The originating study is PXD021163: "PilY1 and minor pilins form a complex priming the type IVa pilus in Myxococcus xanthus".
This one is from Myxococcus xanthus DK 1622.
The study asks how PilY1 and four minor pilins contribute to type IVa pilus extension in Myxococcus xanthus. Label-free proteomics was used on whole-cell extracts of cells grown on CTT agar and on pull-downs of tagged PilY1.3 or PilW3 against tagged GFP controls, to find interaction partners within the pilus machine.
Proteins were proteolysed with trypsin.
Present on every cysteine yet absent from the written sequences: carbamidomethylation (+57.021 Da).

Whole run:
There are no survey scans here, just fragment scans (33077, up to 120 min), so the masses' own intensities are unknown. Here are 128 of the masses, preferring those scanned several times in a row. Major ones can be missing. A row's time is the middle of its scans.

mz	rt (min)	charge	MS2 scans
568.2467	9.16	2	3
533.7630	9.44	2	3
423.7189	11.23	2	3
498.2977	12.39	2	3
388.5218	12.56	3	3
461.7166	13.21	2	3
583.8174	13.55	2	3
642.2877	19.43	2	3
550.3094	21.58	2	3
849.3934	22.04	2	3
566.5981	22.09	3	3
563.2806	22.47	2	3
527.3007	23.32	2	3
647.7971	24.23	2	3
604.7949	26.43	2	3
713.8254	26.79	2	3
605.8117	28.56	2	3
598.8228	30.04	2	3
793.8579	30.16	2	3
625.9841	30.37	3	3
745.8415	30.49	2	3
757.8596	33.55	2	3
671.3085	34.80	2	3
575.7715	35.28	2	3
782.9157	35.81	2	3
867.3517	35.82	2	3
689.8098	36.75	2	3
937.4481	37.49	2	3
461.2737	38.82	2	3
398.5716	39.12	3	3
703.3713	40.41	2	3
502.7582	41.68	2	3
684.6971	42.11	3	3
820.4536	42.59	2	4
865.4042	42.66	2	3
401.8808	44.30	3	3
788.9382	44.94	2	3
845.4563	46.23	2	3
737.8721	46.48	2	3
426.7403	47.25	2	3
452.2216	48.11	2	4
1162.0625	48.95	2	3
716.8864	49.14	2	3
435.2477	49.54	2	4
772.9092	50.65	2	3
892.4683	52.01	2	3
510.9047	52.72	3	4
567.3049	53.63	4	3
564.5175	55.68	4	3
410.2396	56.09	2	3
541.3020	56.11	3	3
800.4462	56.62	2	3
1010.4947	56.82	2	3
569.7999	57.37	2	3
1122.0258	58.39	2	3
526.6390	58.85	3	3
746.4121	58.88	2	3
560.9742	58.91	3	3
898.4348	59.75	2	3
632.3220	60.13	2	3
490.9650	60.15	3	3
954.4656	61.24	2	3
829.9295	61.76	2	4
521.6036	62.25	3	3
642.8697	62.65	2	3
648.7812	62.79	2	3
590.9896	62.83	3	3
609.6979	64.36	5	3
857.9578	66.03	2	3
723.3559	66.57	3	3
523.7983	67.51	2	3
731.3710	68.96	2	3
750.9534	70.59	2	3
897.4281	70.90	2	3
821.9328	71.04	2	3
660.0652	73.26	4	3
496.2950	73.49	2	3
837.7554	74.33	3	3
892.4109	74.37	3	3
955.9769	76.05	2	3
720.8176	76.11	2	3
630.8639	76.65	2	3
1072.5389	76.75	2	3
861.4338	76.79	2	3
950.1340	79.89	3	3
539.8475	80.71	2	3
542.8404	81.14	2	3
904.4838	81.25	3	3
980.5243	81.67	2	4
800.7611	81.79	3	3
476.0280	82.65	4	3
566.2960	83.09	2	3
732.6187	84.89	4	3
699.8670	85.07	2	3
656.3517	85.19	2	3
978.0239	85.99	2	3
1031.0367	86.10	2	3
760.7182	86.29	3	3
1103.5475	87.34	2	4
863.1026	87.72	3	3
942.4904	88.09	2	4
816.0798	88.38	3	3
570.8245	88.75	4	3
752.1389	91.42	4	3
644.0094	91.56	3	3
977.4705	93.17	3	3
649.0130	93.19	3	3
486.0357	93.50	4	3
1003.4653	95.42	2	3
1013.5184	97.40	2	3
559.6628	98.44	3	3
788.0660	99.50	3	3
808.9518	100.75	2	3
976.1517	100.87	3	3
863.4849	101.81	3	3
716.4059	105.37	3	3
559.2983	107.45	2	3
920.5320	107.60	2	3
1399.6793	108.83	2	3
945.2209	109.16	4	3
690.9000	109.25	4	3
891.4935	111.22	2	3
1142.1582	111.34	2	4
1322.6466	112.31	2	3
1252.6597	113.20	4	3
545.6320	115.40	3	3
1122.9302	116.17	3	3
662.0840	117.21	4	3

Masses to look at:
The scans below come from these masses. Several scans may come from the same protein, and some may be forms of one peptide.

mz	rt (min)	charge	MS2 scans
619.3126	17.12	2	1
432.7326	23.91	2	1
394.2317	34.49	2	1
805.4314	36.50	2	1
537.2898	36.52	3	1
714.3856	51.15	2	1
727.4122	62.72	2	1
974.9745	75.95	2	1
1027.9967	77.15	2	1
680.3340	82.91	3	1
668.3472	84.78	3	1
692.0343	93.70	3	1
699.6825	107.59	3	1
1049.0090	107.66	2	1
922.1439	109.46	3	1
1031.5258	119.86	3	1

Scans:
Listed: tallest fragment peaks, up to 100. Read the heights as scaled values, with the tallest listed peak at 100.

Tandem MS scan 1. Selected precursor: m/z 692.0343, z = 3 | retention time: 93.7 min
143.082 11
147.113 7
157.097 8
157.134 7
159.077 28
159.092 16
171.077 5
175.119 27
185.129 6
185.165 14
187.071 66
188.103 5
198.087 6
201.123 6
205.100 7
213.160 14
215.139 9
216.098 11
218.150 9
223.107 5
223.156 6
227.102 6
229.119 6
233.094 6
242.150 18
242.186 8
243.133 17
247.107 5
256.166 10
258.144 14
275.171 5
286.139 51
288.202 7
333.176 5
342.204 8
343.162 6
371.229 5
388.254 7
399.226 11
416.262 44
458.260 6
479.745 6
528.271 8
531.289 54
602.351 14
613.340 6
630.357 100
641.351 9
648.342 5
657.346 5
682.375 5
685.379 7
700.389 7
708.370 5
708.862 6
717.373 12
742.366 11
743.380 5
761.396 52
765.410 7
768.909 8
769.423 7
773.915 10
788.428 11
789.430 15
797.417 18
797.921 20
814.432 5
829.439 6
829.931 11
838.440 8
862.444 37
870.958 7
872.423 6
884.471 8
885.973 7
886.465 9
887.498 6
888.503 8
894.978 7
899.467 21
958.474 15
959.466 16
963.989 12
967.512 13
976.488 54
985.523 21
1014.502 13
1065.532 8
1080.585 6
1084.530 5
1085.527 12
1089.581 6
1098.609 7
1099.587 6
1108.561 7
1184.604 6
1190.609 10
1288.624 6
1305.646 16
Annotation: y5 630.357, b2 187.071, y8 976.488, y4 531.289, y6 761.396, b3 286.139, y3 416.262, y7 862.444, a2 159.077, y1 175.119, b9 985.523, int. QL 242.150, int. LE 243.133, y8-NH3 959.466, y11 1305.646, y8-H2O 958.474, a3 258.144, int. VL-CO 185.165, int. VL 213.160, b9-H2O 967.512, y12(2+) 717.373, int. NT 216.098, b15(2+) 829.931, b4 399.226, y10 1190.609, y13(2+) 773.915, y15-NH3(2+) 886.465, b6 641.351, int. TI 215.139, y14(2+) 838.440, int. EVL 342.204, int. LK 242.186, b5 528.271, b8 884.471, b10 1098.609, int. TM-CO 205.100, y2 288.202, y13-NH3(2+) 765.410, y15(2+) 894.978, y15-H2O(2+) 885.973, b10-H2O 1080.585, y5-NH3 613.340, int. NT-H2O 198.087, int. EV-CO 201.123, int. LKDT 458.260, y9 1089.581, y8-H2O(2+) 479.745, y14-H2O(2+) 829.439, int. TM 233.094, y11-NH3 1288.624, int. EV 229.119, int. VDQ 343.162, y12-NH3(2+) 708.862, y12-H2O(2+) 708.370, b12(2+) 657.346, y6-H2O 743.380, a4 371.229, int. NT-CO 188.103, b12-H2O(2+) 648.342
Leading candidate: GEVLELKDTINTMVDQLR (prob. 0.99)
Source protein: histidine kinase (MXAN_6735, Q1CXM1)
Likely interfering peptide: KDLQQAVDDAVVWGVLDAK (3+), giving y1 147.113, y2 218.150, y3 333.176, y6 602.351, y7 788.428, y8 887.498, b10 1084.530

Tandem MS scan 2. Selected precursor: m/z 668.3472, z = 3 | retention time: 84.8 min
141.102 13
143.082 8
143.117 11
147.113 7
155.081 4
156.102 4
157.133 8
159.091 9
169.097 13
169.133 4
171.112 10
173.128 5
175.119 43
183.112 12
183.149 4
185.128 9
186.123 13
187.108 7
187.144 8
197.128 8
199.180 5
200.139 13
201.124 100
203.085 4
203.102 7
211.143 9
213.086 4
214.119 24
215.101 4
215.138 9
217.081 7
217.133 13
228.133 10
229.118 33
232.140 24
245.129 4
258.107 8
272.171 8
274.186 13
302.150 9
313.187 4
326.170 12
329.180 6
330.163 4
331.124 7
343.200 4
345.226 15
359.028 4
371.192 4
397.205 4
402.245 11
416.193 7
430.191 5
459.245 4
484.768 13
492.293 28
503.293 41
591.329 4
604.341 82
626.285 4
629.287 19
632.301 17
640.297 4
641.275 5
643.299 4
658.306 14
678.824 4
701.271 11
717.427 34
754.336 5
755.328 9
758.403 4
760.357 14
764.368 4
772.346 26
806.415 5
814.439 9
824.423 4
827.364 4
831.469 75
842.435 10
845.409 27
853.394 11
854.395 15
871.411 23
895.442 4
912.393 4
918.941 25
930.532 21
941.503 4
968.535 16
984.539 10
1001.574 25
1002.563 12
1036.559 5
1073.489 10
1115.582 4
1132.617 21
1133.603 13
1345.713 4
Annotation: a2 201.124, y5 604.341, y7 831.469, y1 175.119, y4 503.293, y6 717.427, b2 229.118, y9-H2O(2+) 492.293, b7 772.346, y9 1001.574, int. NV 214.119, b8 871.411, y8 930.532, y10 1132.617, b8-NH3 854.395, b6 658.306, y2 274.186, int. NV-CO 186.123, int. NL-CO 200.139, b8-H2O 853.394, int. AV-CO 143.117, y3 402.245, int. NL 228.133, y9-NH3 984.539, b10 1073.489, int. AV 171.112, y7-NH3 814.439, b7-NH3 755.328, int. LT 215.138, int. LT-H2O 197.128, int. LT-CO 187.144, int. TDN 331.124, int. NVMA 416.193, int. TD 217.081, int. TT 203.102, int. NLT 329.180, b6-NH3 641.275, b7-H2O 754.336, int. TDNV 430.191, int. VNV 313.187, y10-NH3 1115.582, int. MA 203.085, b6-H2O 640.297, b3 330.163, y12 1345.713
Leading candidate: DLTDNVNVMAVNLTTQVR (prob. 0.99)
Source protein: histidine kinase (MXAN_6735, Q1CXM1)

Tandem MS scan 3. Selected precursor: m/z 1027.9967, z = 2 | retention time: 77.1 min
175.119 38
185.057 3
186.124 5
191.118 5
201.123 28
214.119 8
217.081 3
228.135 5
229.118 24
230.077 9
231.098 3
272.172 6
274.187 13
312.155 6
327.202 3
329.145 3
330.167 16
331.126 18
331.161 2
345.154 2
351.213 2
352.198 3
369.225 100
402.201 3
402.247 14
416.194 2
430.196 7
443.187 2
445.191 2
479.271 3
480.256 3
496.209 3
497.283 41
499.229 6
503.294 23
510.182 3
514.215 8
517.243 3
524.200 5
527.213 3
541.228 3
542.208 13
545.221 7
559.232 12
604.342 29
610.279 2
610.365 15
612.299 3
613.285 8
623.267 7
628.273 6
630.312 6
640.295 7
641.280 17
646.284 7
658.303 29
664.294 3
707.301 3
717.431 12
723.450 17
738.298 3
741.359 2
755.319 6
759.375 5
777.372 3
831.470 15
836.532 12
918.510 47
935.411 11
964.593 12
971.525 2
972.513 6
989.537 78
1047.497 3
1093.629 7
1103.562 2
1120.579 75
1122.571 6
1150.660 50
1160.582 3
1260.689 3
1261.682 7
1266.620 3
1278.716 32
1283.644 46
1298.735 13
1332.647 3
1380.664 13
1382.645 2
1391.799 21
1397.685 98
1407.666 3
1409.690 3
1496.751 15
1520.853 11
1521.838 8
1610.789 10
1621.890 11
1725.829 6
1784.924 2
Annotation: y12 1397.685, y9 989.537, y10 1120.579, y8 918.510, y11 1283.644, y1 175.119, b6 658.303, y5 604.342, a2 201.123, b2 229.118, y4 503.294, int. TDN 331.126, b6-NH3 641.280, b3 330.167, y13 1496.751, y7 831.470, y3 402.247, y2 274.187, y12-NH3 1380.664, b5-NH3 542.208, b5 559.232, y6 717.431, b8 935.411, y14 1610.789, int. DN 230.077, int. NV 214.119, b6-H2O 640.295, int. TDNV 430.196, a6 630.312, b7-NH3 755.319, y9-NH3 972.513, b3-H2O 312.155, y15 1725.829, int. NL 228.135, int. NV-CO 186.124, int. DNV 329.145, int. TD 217.081, y11-NH3 1266.620, b5-H2O 541.228, y10-NH3 1103.562, int. DNVN 443.187, int. TTQ 331.161, b4 445.191, y9-H2O 971.525
Leading candidate: DLTDNVNYMASNLTTQVR (prob. 0.99)
Source protein: histidine kinase (MXAN_6735, Q1CXM1)

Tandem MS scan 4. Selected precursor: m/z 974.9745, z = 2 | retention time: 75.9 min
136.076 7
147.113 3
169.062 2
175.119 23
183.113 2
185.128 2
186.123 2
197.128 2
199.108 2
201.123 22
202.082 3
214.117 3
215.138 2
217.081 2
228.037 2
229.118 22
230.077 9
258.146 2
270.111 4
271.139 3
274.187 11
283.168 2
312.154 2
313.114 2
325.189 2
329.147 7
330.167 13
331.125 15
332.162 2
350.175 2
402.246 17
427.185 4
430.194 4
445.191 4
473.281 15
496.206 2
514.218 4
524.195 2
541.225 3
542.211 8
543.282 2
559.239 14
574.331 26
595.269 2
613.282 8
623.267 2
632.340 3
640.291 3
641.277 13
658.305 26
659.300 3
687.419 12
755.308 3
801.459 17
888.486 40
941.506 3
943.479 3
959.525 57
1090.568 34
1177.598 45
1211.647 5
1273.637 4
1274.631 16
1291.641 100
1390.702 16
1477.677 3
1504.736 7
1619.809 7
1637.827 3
Annotation: y12 1291.641, y9 959.525, y11 1177.598, y8 888.486, y10 1090.568, b6 658.305, y5 574.331, y1 175.119, a2 201.123, b2 229.118, y7 801.459, y3 402.246, y12-NH3 1274.631, y13 1390.702, y4 473.281, int. TDN 331.125, b5 559.239, b6-NH3 641.277, b3 330.167, y6 687.419, y2 274.187, int. DN 230.077, b5-NH3 542.211, y14 1504.736, int. DNV 329.147, y12-H2O 1273.637, int. TDNV 430.194, b4 445.191, b4-H2O 427.185, b6-H2O 640.291, b5-H2O 541.225, int. NS 202.082, int. NV 214.117, y9-H2O 941.506, int. LT 215.138, int. TD 217.081, int. NV-CO 186.123, b3-H2O 312.154, int. LT-H2O 197.128, int. TDN-H2O 313.114
Leading candidate: DLTDNVNSMASNLTAQVR (prob. 0.99)
Source protein: histidine kinase (MXAN_6735, Q1CXM1)

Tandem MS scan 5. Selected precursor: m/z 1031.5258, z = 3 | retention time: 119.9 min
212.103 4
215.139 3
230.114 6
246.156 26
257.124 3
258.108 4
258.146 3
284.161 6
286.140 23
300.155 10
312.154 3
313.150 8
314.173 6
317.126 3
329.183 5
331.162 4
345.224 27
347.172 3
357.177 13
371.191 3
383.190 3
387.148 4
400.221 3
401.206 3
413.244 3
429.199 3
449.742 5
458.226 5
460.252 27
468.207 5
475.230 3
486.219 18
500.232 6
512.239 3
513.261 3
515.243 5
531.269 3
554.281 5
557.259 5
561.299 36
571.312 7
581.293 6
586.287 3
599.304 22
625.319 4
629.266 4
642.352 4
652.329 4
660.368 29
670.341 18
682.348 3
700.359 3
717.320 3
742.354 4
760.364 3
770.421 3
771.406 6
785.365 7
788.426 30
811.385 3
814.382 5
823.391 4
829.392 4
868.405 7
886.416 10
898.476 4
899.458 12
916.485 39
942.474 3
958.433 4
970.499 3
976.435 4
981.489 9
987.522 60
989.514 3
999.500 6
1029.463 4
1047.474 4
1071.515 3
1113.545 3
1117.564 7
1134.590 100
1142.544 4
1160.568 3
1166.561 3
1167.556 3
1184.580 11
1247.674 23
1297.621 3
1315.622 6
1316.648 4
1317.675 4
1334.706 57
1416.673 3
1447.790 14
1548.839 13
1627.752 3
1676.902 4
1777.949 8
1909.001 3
Annotation: y10 1134.590, y9 987.522, y12 1334.706, y8 916.485, y5 561.299, y7 788.426, y6 660.368, y3 345.224, y4 460.252, y2 246.156, b3 286.140, y11 1247.674, b6 599.304, b7 670.341, b5 486.219, y13 1447.790, y14 1548.839, b4 357.177, y8-NH3 899.458, b12 1184.580, int. EVA 300.155, b9 886.416, b10-H2O 981.489, int. TQT-H2O 313.150, y16 1777.949, b9-H2O 868.405, a6 571.312, b8 785.365, y10-NH3 1117.564, int. TQ 230.114, b6-H2O 581.293, int. AEL 314.173, b10 999.500, b13 1315.622, y7-NH3 771.406, a4 329.183, b5-H2O 468.207, a5 458.226, y8-H2O(2+) 449.742, y8-H2O 898.476, y6-H2O 642.352, y15 1676.902, int. TQ-H2O 212.103, y12-NH3 1317.675, b7-H2O 652.329, int. TQT 331.162, b12-NH3 1167.556, b11 1113.545, a3 258.146, y9-NH3 970.499, b12-H2O 1166.561, int. QQ 257.124, int. FAQ 347.172, y17 1909.001, y7-H2O 770.421, int. FAQQ 475.230, int. TI 215.139, b13-H2O 1297.621, b16-H2O 1627.752, int. NAM 317.126, int. EVAE 429.199, b14 1416.673, int. LADT 401.206, int. TINA 400.221
Leading candidate: GEVAELADTINAMTQTLSIFAQQVTDVAR (prob. 0.99)
Source protein: histidine kinase (MXAN_6735, Q1CXM1)

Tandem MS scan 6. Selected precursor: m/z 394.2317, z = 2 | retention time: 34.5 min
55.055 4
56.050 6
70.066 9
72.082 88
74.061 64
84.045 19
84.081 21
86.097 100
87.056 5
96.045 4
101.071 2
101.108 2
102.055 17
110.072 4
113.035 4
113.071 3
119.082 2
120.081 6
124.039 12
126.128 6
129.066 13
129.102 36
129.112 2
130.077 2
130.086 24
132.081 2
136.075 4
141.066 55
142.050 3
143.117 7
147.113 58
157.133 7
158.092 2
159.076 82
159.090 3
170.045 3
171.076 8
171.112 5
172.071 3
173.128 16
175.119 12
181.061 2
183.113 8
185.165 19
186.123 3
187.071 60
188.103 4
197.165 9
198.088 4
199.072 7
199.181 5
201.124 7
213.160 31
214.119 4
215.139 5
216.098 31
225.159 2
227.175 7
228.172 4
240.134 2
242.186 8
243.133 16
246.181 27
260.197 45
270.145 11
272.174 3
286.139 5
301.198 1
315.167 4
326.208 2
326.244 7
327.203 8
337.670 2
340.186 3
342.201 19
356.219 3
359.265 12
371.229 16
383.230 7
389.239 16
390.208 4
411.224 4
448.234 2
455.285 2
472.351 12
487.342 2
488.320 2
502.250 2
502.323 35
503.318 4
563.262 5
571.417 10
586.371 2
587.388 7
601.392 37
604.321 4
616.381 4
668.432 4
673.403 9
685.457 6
Annotation: imm L/I 86.097, imm V 72.082, a2 159.076, b2 187.071, y1 147.113, y2 260.197, y5 601.392, y1-H2O 129.102, y4 502.323, int. VL 213.160, y1-NH3 130.086, imm K-NH3 84.081, int. EVL 342.201, int. VL-CO 185.165, imm E-H2O 84.045, imm E 102.055, y3-H2O 371.229, int. LE 243.133, y3 389.239, y2-H2O 242.186, int. LE-CO 215.139, b3 286.139, int. LEL 356.219, imm K 101.108, int. VLEL 455.285, y5(2+) 301.198
Leading candidate: GEVLELK (prob. 0.95)
Source protein: histidine kinase (MXAN_6735, Q1CXM1)
Likely interfering peptide: TNVLIVK (2+), giving b2 216.098, y2 246.181, b3 315.167, y3 359.265, y4 472.351, y5 571.417, y6 685.457

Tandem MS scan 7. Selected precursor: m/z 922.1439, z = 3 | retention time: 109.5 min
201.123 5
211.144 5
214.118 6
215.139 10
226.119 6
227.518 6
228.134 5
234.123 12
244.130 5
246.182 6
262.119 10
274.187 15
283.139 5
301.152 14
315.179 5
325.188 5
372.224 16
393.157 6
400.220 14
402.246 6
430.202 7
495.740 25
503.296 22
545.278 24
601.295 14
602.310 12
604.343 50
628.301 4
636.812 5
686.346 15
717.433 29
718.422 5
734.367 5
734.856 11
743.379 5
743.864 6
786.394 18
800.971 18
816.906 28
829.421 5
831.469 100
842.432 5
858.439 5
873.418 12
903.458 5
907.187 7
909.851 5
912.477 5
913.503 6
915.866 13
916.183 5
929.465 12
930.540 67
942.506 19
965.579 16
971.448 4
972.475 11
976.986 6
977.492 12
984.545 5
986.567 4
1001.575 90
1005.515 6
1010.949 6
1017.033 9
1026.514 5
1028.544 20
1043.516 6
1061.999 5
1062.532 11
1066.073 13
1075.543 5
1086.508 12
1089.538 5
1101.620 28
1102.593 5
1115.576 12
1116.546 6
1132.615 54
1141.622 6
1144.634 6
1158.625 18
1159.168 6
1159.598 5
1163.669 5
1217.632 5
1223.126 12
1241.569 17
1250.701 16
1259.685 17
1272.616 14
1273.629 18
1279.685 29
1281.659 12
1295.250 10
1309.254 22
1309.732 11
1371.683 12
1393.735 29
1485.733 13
Annotation: y7 831.469, y9 1001.575, y8 930.540, y10 1132.615, y5 604.343, y11 1279.685, y6 717.433, y12 1393.735, b15(2+) 816.906, y4 503.296, b9 942.506, b12 iso1 1273.629, a5 372.224, y2 274.187, b13(2+) 686.346, b5 400.220, b4 301.152, b12 1272.616, b14 1485.733, b13 1371.683, int. NF-CO 234.123, b16-H2O(2+) 873.418, b14-NH3(2+) 734.856, int. NF 262.119, int. LT 215.139, y8-NH3 913.503, y3 402.246, int. NV 214.118, b3-H2O 226.119, int. NFM 393.157, b14-H2O(2+) 734.367, b3 244.130, b14(2+) 743.379, int. WK 315.179, b12(2+) 636.812, b4-H2O 283.139, y9-NH3 984.545, b8 829.421, int. NL 228.134, b12-NH3(2+) 628.301
Leading candidate: GVSGVWKDLTDNVNFMAVNLTTQVR (prob. 0.99)
Source protein: histidine kinase (MXAN_6735, Q1CXM1)

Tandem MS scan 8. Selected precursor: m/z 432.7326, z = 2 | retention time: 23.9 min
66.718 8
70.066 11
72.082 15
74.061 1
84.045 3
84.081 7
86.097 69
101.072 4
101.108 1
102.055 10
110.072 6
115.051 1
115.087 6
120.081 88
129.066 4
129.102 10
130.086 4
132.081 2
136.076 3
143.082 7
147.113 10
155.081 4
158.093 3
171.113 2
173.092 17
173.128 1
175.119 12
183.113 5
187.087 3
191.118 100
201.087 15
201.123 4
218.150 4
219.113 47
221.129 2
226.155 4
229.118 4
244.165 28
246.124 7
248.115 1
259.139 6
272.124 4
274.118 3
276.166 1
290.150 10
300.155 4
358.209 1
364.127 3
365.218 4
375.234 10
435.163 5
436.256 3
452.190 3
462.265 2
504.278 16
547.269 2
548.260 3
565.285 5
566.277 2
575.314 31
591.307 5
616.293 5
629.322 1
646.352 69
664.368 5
Annotation: a2 191.118, imm F 120.081, y6 646.352, b2 219.113, y5 575.314, int. AE-CO 173.092, y4 504.278, imm V 72.082, int. AE 201.087, y1 175.119, imm E 102.055, y3 375.234, b3 290.150, int. AA 143.082, y2-NH3 259.139, int. AA-CO 115.087, int. VT-H2O 183.113, int. VT 201.123, int. AAE 272.124, int. AEV 300.155, int. EV 229.118, imm E-H2O 84.045, y1-NH3 158.093, int. VT-CO 173.128, y2 276.166, y3-NH3 358.209, imm T 74.061, y6-NH3 629.322
Leading candidate: AFAAEVTR (prob. 0.99)
Source protein: histidine kinase (MXAN_6735, Q1CXM1)

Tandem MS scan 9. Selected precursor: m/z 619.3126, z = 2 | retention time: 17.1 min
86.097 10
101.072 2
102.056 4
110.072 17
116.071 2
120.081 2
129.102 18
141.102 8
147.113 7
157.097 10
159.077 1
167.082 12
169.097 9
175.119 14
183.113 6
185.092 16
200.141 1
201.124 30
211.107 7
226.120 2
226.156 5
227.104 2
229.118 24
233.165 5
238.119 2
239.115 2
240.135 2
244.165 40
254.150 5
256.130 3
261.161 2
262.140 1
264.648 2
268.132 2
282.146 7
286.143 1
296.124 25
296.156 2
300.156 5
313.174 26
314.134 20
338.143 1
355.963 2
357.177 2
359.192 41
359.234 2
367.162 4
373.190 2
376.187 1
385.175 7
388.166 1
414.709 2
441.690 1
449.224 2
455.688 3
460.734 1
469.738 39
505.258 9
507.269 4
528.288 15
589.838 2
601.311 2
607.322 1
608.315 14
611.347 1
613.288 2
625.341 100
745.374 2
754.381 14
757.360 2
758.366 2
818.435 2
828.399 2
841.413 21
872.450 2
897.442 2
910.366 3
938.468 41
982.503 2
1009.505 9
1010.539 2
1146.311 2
Annotation: y6 625.341, y9 938.468, y9(2+) 469.738, a2 201.124, y6(2+) 313.174, int. PSE-H2O 296.124, b2 229.118, y8 841.413, int. PSE 314.134, int. PS 185.092, y5 528.288, y7 754.381, y1 175.119, y6-NH3 608.315, int. PS-H2O 167.082, int. PS-CO 157.097, y10(2+) 505.258, int. AP 169.097, y10 1009.505, int. AP-CO 141.102, b2-H2O 211.107, int. APSE 385.175, b3-H2O 282.146, b3 300.156, a1 102.056, int. APS 256.130, b6 613.288, int. APS-H2O 238.119, int. EP 227.104, int. PAA 240.135, y9-H2O(2+) 460.734
Leading candidate: EVAPSEPPAANR (prob. 0.99)
Source protein: histidine kinase (MXAN_6735, Q1CXM1)

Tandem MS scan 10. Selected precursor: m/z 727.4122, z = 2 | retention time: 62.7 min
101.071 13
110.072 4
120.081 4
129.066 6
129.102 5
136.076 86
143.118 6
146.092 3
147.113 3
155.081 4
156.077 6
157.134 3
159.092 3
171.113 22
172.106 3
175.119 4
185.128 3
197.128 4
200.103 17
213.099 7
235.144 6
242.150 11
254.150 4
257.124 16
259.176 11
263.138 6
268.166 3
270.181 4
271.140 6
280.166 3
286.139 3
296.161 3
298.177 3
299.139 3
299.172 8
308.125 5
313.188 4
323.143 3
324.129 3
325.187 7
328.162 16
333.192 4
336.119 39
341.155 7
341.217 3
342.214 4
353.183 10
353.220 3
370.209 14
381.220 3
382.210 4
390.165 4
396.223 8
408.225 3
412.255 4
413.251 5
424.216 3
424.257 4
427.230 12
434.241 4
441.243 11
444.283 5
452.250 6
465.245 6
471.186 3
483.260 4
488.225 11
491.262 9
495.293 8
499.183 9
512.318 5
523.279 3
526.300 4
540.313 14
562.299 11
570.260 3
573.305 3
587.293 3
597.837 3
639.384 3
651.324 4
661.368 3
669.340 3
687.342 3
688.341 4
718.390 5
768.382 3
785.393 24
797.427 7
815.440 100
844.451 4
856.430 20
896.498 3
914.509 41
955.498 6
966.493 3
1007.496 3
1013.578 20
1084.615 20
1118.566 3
Annotation: y8 815.440, y9 914.509, b2 171.113, y11 1084.615, y10 1013.578, int. GAQ 257.124, int. GAQA 328.162, b4 370.209, b6 540.313, imm Q 101.071, y5 562.299, b5 441.243, b3 242.150, b4-NH3 353.183, y4 491.262, int. QAV 299.172, y8-H2O 797.427, int. PGVA 325.187, a2 143.118, int. AQA 271.140, y7 718.390, a5 413.251, a6 512.318, y1-H2O 129.102, a4 342.214, y2 333.192, int. VPG 254.150, int. AVV 270.181, int. PGVAG 382.210, int. PGVAGT 483.260, y3 434.241, imm W 159.092, y8(2+) 408.225, y1 147.113, b5-NH3 424.216, y9-H2O 896.498, b7 639.384, int. VVPG 353.220, y12-H2O(2+) 597.837, y6 661.368
Leading candidate: LGAQAVVPGVAGTWK (prob. 0.99)
Source protein: histidine kinase (MXAN_6735, Q1CXM1)

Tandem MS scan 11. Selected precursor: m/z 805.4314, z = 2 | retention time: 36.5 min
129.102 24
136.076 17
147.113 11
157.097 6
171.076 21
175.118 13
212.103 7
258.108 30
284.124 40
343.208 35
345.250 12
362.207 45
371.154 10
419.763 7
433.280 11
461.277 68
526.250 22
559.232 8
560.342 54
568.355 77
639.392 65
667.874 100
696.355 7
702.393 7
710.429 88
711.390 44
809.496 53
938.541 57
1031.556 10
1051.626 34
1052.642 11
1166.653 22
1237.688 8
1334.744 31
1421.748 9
Annotation: y13(2+) 667.874, y7 710.429, y5 568.355, y6 639.392, y9 938.541, y8 809.496, y14(2+) 711.390, int. PAD 284.124, y3 343.208, y10 1051.626, y13 1334.744, b3-H2O 258.108, y11 1166.653, int. PADLE 526.250, b2-H2O 171.076, y1 175.118, int. SPAD 371.154, y12 1237.688, b6 559.232
Leading candidate: STSPADLEVAAPKPAR (prob. 0.99)
Source protein: histidine kinase (MXAN_6735, Q1CXM1)

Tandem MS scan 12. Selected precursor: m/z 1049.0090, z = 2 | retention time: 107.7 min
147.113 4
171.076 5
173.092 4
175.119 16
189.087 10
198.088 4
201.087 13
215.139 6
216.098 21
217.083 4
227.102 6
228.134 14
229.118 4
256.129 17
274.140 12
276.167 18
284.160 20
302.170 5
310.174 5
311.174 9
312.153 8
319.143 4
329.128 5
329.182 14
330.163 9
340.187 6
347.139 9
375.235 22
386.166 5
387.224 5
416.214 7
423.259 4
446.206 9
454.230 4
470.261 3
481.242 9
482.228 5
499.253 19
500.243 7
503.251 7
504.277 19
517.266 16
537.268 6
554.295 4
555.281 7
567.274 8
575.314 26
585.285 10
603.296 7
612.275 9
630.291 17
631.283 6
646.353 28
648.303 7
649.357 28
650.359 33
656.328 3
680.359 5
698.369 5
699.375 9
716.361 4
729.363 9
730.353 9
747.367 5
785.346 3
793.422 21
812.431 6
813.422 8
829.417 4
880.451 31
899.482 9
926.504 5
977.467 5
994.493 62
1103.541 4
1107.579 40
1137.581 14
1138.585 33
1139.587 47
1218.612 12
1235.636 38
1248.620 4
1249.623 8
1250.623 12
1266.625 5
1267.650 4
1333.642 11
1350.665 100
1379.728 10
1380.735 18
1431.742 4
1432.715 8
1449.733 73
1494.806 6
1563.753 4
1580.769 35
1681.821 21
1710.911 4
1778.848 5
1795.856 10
Annotation: y12 1350.665, y13 1449.733, y9 994.493, y10 1107.579, y11 1235.636, y14 1580.769, y8 880.451, y6 646.353, y5 575.314, y3 375.235, y15 1681.821, int. NT 216.098, y7 793.422, b3-H2O 284.160, b5-H2O 499.253, y4 504.277, y2 276.167, b6-H2O 630.291, y1 175.119, b5 517.266, int. IN 228.134, int. TIN 329.182, int. AE 201.087, y11-NH3 1218.612, y12-NH3 1333.642, b2 189.087, y16 1795.856, int. NTM 347.139, int. NTMV 446.206, b7-H2O 729.363, y13-NH3 1432.715, b4 416.214, b6 648.303, int. TI 215.139, y16-NH3 1778.848, b2-H2O 171.076, y9-NH3 977.467, int. NTM-H2O 329.128, b7 747.367, b3 302.170, y13-H2O(2+) 716.361, int. AE-CO 173.092, b10 1103.541, y14-NH3 1563.753, int. EV 229.118, int. NT-H2O 198.088, y10(2+) 554.295
Leading candidate: STINTMVDQLNSFAAEVTR (prob. 0.90)
Source protein: histidine kinase (MXAN_6735, Q1CXM1)
Likely interfering peptide: SSVLDTILQPDLYPELYK (2+), giving y1 147.113, b3 274.140, y2 310.174, b4 387.224, y3 423.259, b6 603.296, y5 649.357, y9 1137.581

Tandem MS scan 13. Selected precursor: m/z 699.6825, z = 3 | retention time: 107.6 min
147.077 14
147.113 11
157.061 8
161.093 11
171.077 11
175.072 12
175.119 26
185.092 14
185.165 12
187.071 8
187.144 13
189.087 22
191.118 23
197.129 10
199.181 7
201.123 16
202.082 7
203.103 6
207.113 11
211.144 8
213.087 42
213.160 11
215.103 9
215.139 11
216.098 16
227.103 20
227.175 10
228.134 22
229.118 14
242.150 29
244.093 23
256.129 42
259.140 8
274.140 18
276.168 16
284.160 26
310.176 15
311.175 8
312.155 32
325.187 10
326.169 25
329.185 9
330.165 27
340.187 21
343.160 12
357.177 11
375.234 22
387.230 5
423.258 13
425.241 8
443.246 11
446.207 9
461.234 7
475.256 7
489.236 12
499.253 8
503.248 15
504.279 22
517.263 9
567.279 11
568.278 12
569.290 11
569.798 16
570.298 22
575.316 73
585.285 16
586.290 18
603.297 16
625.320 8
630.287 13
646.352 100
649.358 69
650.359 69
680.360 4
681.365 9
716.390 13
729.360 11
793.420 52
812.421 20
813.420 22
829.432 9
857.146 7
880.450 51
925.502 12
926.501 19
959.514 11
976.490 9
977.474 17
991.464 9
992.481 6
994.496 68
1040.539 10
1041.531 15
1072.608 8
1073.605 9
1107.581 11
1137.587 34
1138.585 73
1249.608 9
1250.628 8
Same neutral mass as scan 12, at another charge and at about the same time. The peaks in common include that scan's y3, y4, y5, y6, y7, y8, y9 and y10.
Annotation: y6 646.352, y5 575.316, y9 994.496, y7 793.420, y8 880.450, int. EVT-H2O 312.155, int. EVT 330.165, b3-H2O 284.160, y1 175.119, y3 375.234, b2 189.087, y4 504.279, y9-NH3 977.474, y2 276.168, b6-H2O 630.287, y9-NH3(2+) 489.236, int. VDQ 343.160, y10 1107.581, int. DQL 357.177, b2-H2O 171.077, a2 161.093, b7-H2O 729.360, b5 517.263, int. NTMV 446.207, int. TIN 329.185, y9-H2O 976.490, b5-H2O 499.253, y2-NH3 259.140
Leading candidate: STINTMVDQLNSFAAEVTR (prob. 0.99)
Source protein: histidine kinase (MXAN_6735, Q1CXM1)
Likely interfering peptide: SSVLDTILQPDLYPELYK (3+), giving y1 147.113, b2 175.072, b3 274.140, y2 310.176, y3 423.258, b6 603.297, y5 649.358, y6 812.421, y7 925.502, y9 1137.587

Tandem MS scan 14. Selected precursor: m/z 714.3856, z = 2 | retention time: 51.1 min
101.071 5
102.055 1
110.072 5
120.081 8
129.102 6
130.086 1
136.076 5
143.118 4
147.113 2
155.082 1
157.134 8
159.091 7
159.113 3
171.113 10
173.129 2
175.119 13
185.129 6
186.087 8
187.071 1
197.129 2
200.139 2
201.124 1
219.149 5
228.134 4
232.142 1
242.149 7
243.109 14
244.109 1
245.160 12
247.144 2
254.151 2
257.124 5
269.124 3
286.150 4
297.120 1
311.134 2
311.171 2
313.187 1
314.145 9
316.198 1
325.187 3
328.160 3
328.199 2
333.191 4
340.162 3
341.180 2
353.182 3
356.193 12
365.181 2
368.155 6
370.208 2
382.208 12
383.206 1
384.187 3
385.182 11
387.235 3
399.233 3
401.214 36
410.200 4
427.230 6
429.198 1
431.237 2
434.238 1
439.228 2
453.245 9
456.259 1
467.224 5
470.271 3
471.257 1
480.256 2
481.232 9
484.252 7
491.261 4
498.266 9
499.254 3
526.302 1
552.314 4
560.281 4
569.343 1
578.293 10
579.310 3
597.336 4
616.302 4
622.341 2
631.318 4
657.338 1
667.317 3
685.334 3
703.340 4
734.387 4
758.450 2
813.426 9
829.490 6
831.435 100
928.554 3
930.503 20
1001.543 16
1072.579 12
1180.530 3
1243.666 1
Annotation: y8 831.435, y9 930.503, y10 1001.543, int. GGQ 243.109, b4 356.193, y11 1072.579, y5 578.293, b2 171.113, b6 498.266, y8-H2O 813.426, int. GGQA 314.145, int. GQ 186.087, int. AAV 242.149, imm W 159.091, y1-H2O 129.102, b5 427.230, imm Q 101.071, int. GQA 257.124, y7 734.387, b7 597.336, b5-NH3 410.200, y2 333.191, y4 491.261, b3 228.134, a2 143.118, y5-H2O 560.281, a5 399.233, a6 470.271, int. PGVSGT 499.254, int. AVPG 325.187, int. GQAA 328.160, y1 147.113, int. VP 197.129, int. QAAV 370.208, a4 328.199, a3 200.139, int. PGVS 341.180, b6-H2O 480.256, int. VPG 254.151, int. PG 155.082, y3 434.238, a7 569.343, y1-NH3 130.086
Leading candidate: LGGQAAVPGVSGTWK (prob. 0.99)
Source protein: histidine kinase (MXAN_6735, Q1CXM1)

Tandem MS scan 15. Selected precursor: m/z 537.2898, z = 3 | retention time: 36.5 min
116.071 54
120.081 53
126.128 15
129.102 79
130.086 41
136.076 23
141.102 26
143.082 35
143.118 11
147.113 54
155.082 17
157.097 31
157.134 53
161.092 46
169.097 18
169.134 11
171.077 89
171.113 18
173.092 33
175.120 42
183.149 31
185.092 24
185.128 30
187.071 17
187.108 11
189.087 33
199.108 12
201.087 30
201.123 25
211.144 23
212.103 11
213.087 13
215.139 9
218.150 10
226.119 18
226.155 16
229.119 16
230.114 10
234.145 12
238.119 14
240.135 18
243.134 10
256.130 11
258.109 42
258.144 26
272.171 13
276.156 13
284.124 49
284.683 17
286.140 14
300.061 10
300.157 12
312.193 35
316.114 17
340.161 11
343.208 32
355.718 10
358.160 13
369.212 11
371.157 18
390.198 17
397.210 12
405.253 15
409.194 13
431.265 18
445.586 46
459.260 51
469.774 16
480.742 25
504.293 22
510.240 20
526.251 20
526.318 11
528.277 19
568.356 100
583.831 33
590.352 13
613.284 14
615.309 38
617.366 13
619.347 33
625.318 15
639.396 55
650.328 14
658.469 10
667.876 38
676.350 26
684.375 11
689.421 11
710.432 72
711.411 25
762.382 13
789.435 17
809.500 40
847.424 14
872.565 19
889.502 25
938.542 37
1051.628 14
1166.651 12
The same neutral mass as scan 11, in a different charge state and at about the same time. Recurring here: scan 11's y5, y6, y7, y8, y9, y10, y11 and y13(2+).
Annotation: y5 568.356, b2-H2O 171.077, y7 710.432, y6 639.396, int. PAD 284.124, a2 161.092, y13(3+) 445.586, b3-H2O 258.109, y1 175.120, y8 809.500, y13(2+) 667.876, y9 938.542, y12(2+) 619.347, b2 189.087, y11(2+) 583.831, y3 343.208, int. PADLE 526.251, int. AAP 240.135, int. SPAD 371.157, y5(2+) 284.683, y9(2+) 469.774, b13-H2O(2+) 625.318, y8(2+) 405.253, int. SPA-H2O 238.119, int. TSP 286.140, y10 1051.628, int. DLE 358.160, int. PADL 397.210, y11 1166.651, int. ADL 300.157, int. SPA 256.130, y10(2+) 526.318, y7(2+) 355.718
Leading candidate: STSPADLEVAAPKPAR (prob. 0.99)
Source protein: histidine kinase (MXAN_6735, Q1CXM1)

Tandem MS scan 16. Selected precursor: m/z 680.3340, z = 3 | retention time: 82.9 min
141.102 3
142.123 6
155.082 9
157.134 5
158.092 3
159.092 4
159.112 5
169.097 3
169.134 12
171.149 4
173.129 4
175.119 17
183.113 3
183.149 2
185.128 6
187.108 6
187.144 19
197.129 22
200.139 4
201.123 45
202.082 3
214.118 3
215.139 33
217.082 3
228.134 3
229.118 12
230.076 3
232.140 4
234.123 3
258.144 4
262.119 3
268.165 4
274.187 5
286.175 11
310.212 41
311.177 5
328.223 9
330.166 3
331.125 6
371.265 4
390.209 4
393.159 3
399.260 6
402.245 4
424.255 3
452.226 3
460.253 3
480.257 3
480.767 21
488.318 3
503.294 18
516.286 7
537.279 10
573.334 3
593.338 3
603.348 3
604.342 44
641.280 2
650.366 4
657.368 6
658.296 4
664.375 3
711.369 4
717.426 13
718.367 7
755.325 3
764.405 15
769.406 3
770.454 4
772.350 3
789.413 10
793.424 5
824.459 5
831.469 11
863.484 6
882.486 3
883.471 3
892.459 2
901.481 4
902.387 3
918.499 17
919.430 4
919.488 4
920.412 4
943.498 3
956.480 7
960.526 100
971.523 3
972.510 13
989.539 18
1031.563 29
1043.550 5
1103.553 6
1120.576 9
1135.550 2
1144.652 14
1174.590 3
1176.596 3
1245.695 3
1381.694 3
Annotation: a2 201.123, y5 604.342, y9 989.539, y4 503.294, y8 918.499, y1 175.119, y6 717.426, y9-NH3 972.510, b2 229.118, y7 831.469, y10 1120.576, y10-NH3 1103.553, int. TDN 331.125, y2 274.187, y8-NH3 901.481, y3 402.245, b8-NH3 902.387, b7 772.350, int. NFM 393.159, y1-NH3 158.092, b3 330.166, y9-H2O 971.523, b7-NH3 755.325, y12 1381.694, b6-NH3 641.280
Leading candidate: DLTDNVNFMASNLTTQVR (prob. 0.99)
Source protein: histidine kinase (MXAN_6735, Q1CXM1)
Likely interfering peptide: ITIAPVNIFAGSR (2+), giving b2 215.139, b3 328.223, y4 390.209, b4 399.260, y5 537.279, y6 650.366, y7 764.405, y9 960.526, y10 1031.563, y11 1144.652, y12 1245.695

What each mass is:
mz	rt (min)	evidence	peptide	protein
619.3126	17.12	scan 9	EVAPSEPPAANR	histidine kinase (Q1CXM1)
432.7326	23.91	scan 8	AFAAEVTR	histidine kinase (Q1CXM1)
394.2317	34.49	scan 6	GEVLELK	histidine kinase (Q1CXM1)
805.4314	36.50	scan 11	STSPADLEVAAPKPAR	histidine kinase (Q1CXM1)
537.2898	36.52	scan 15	STSPADLEVAAPKPAR	histidine kinase (Q1CXM1)
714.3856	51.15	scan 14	LGGQAAVPGVSGTWK	histidine kinase (Q1CXM1)
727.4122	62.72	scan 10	LGAQAVVPGVAGTWK	histidine kinase (Q1CXM1)
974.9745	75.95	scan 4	DLTDNVNSMASNLTAQVR	histidine kinase (Q1CXM1)
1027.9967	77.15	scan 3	DLTDNVNYMASNLTTQVR	histidine kinase (Q1CXM1)
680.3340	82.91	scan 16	DLTDNVNFMASNLTTQVR	histidine kinase (Q1CXM1)
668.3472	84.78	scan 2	DLTDNVNVMAVNLTTQVR	histidine kinase (Q1CXM1)
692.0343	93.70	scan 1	GEVLELKDTINTMVDQLR	histidine kinase (Q1CXM1)
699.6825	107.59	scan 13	STINTMVDQLNSFAAEVTR	histidine kinase (Q1CXM1)
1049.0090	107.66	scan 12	STINTMVDQLNSFAAEVTR	histidine kinase (Q1CXM1)
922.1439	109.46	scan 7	GVSGVWKDLTDNVNFMAVNLTTQVR	histidine kinase (Q1CXM1)
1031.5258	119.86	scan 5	GEVAELADTINAMTQTLSIFAQQVTDVAR	histidine kinase (Q1CXM1)

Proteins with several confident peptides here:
- Scans 1, 2, 3, 4, 5, 6, 7, 8, 9, 10, 11, 12, 13, 14, 15 and 16: 14 peptides of histidine kinase (MXAN_6735, Q1CXM1). These scans cover residues 36-47, 57-72, 346-378, 494-511, 545-562, 637-654, 678-706, 714-728, 777-795, 814-838, 972-979 and 1189-1206 of its 2478 residues.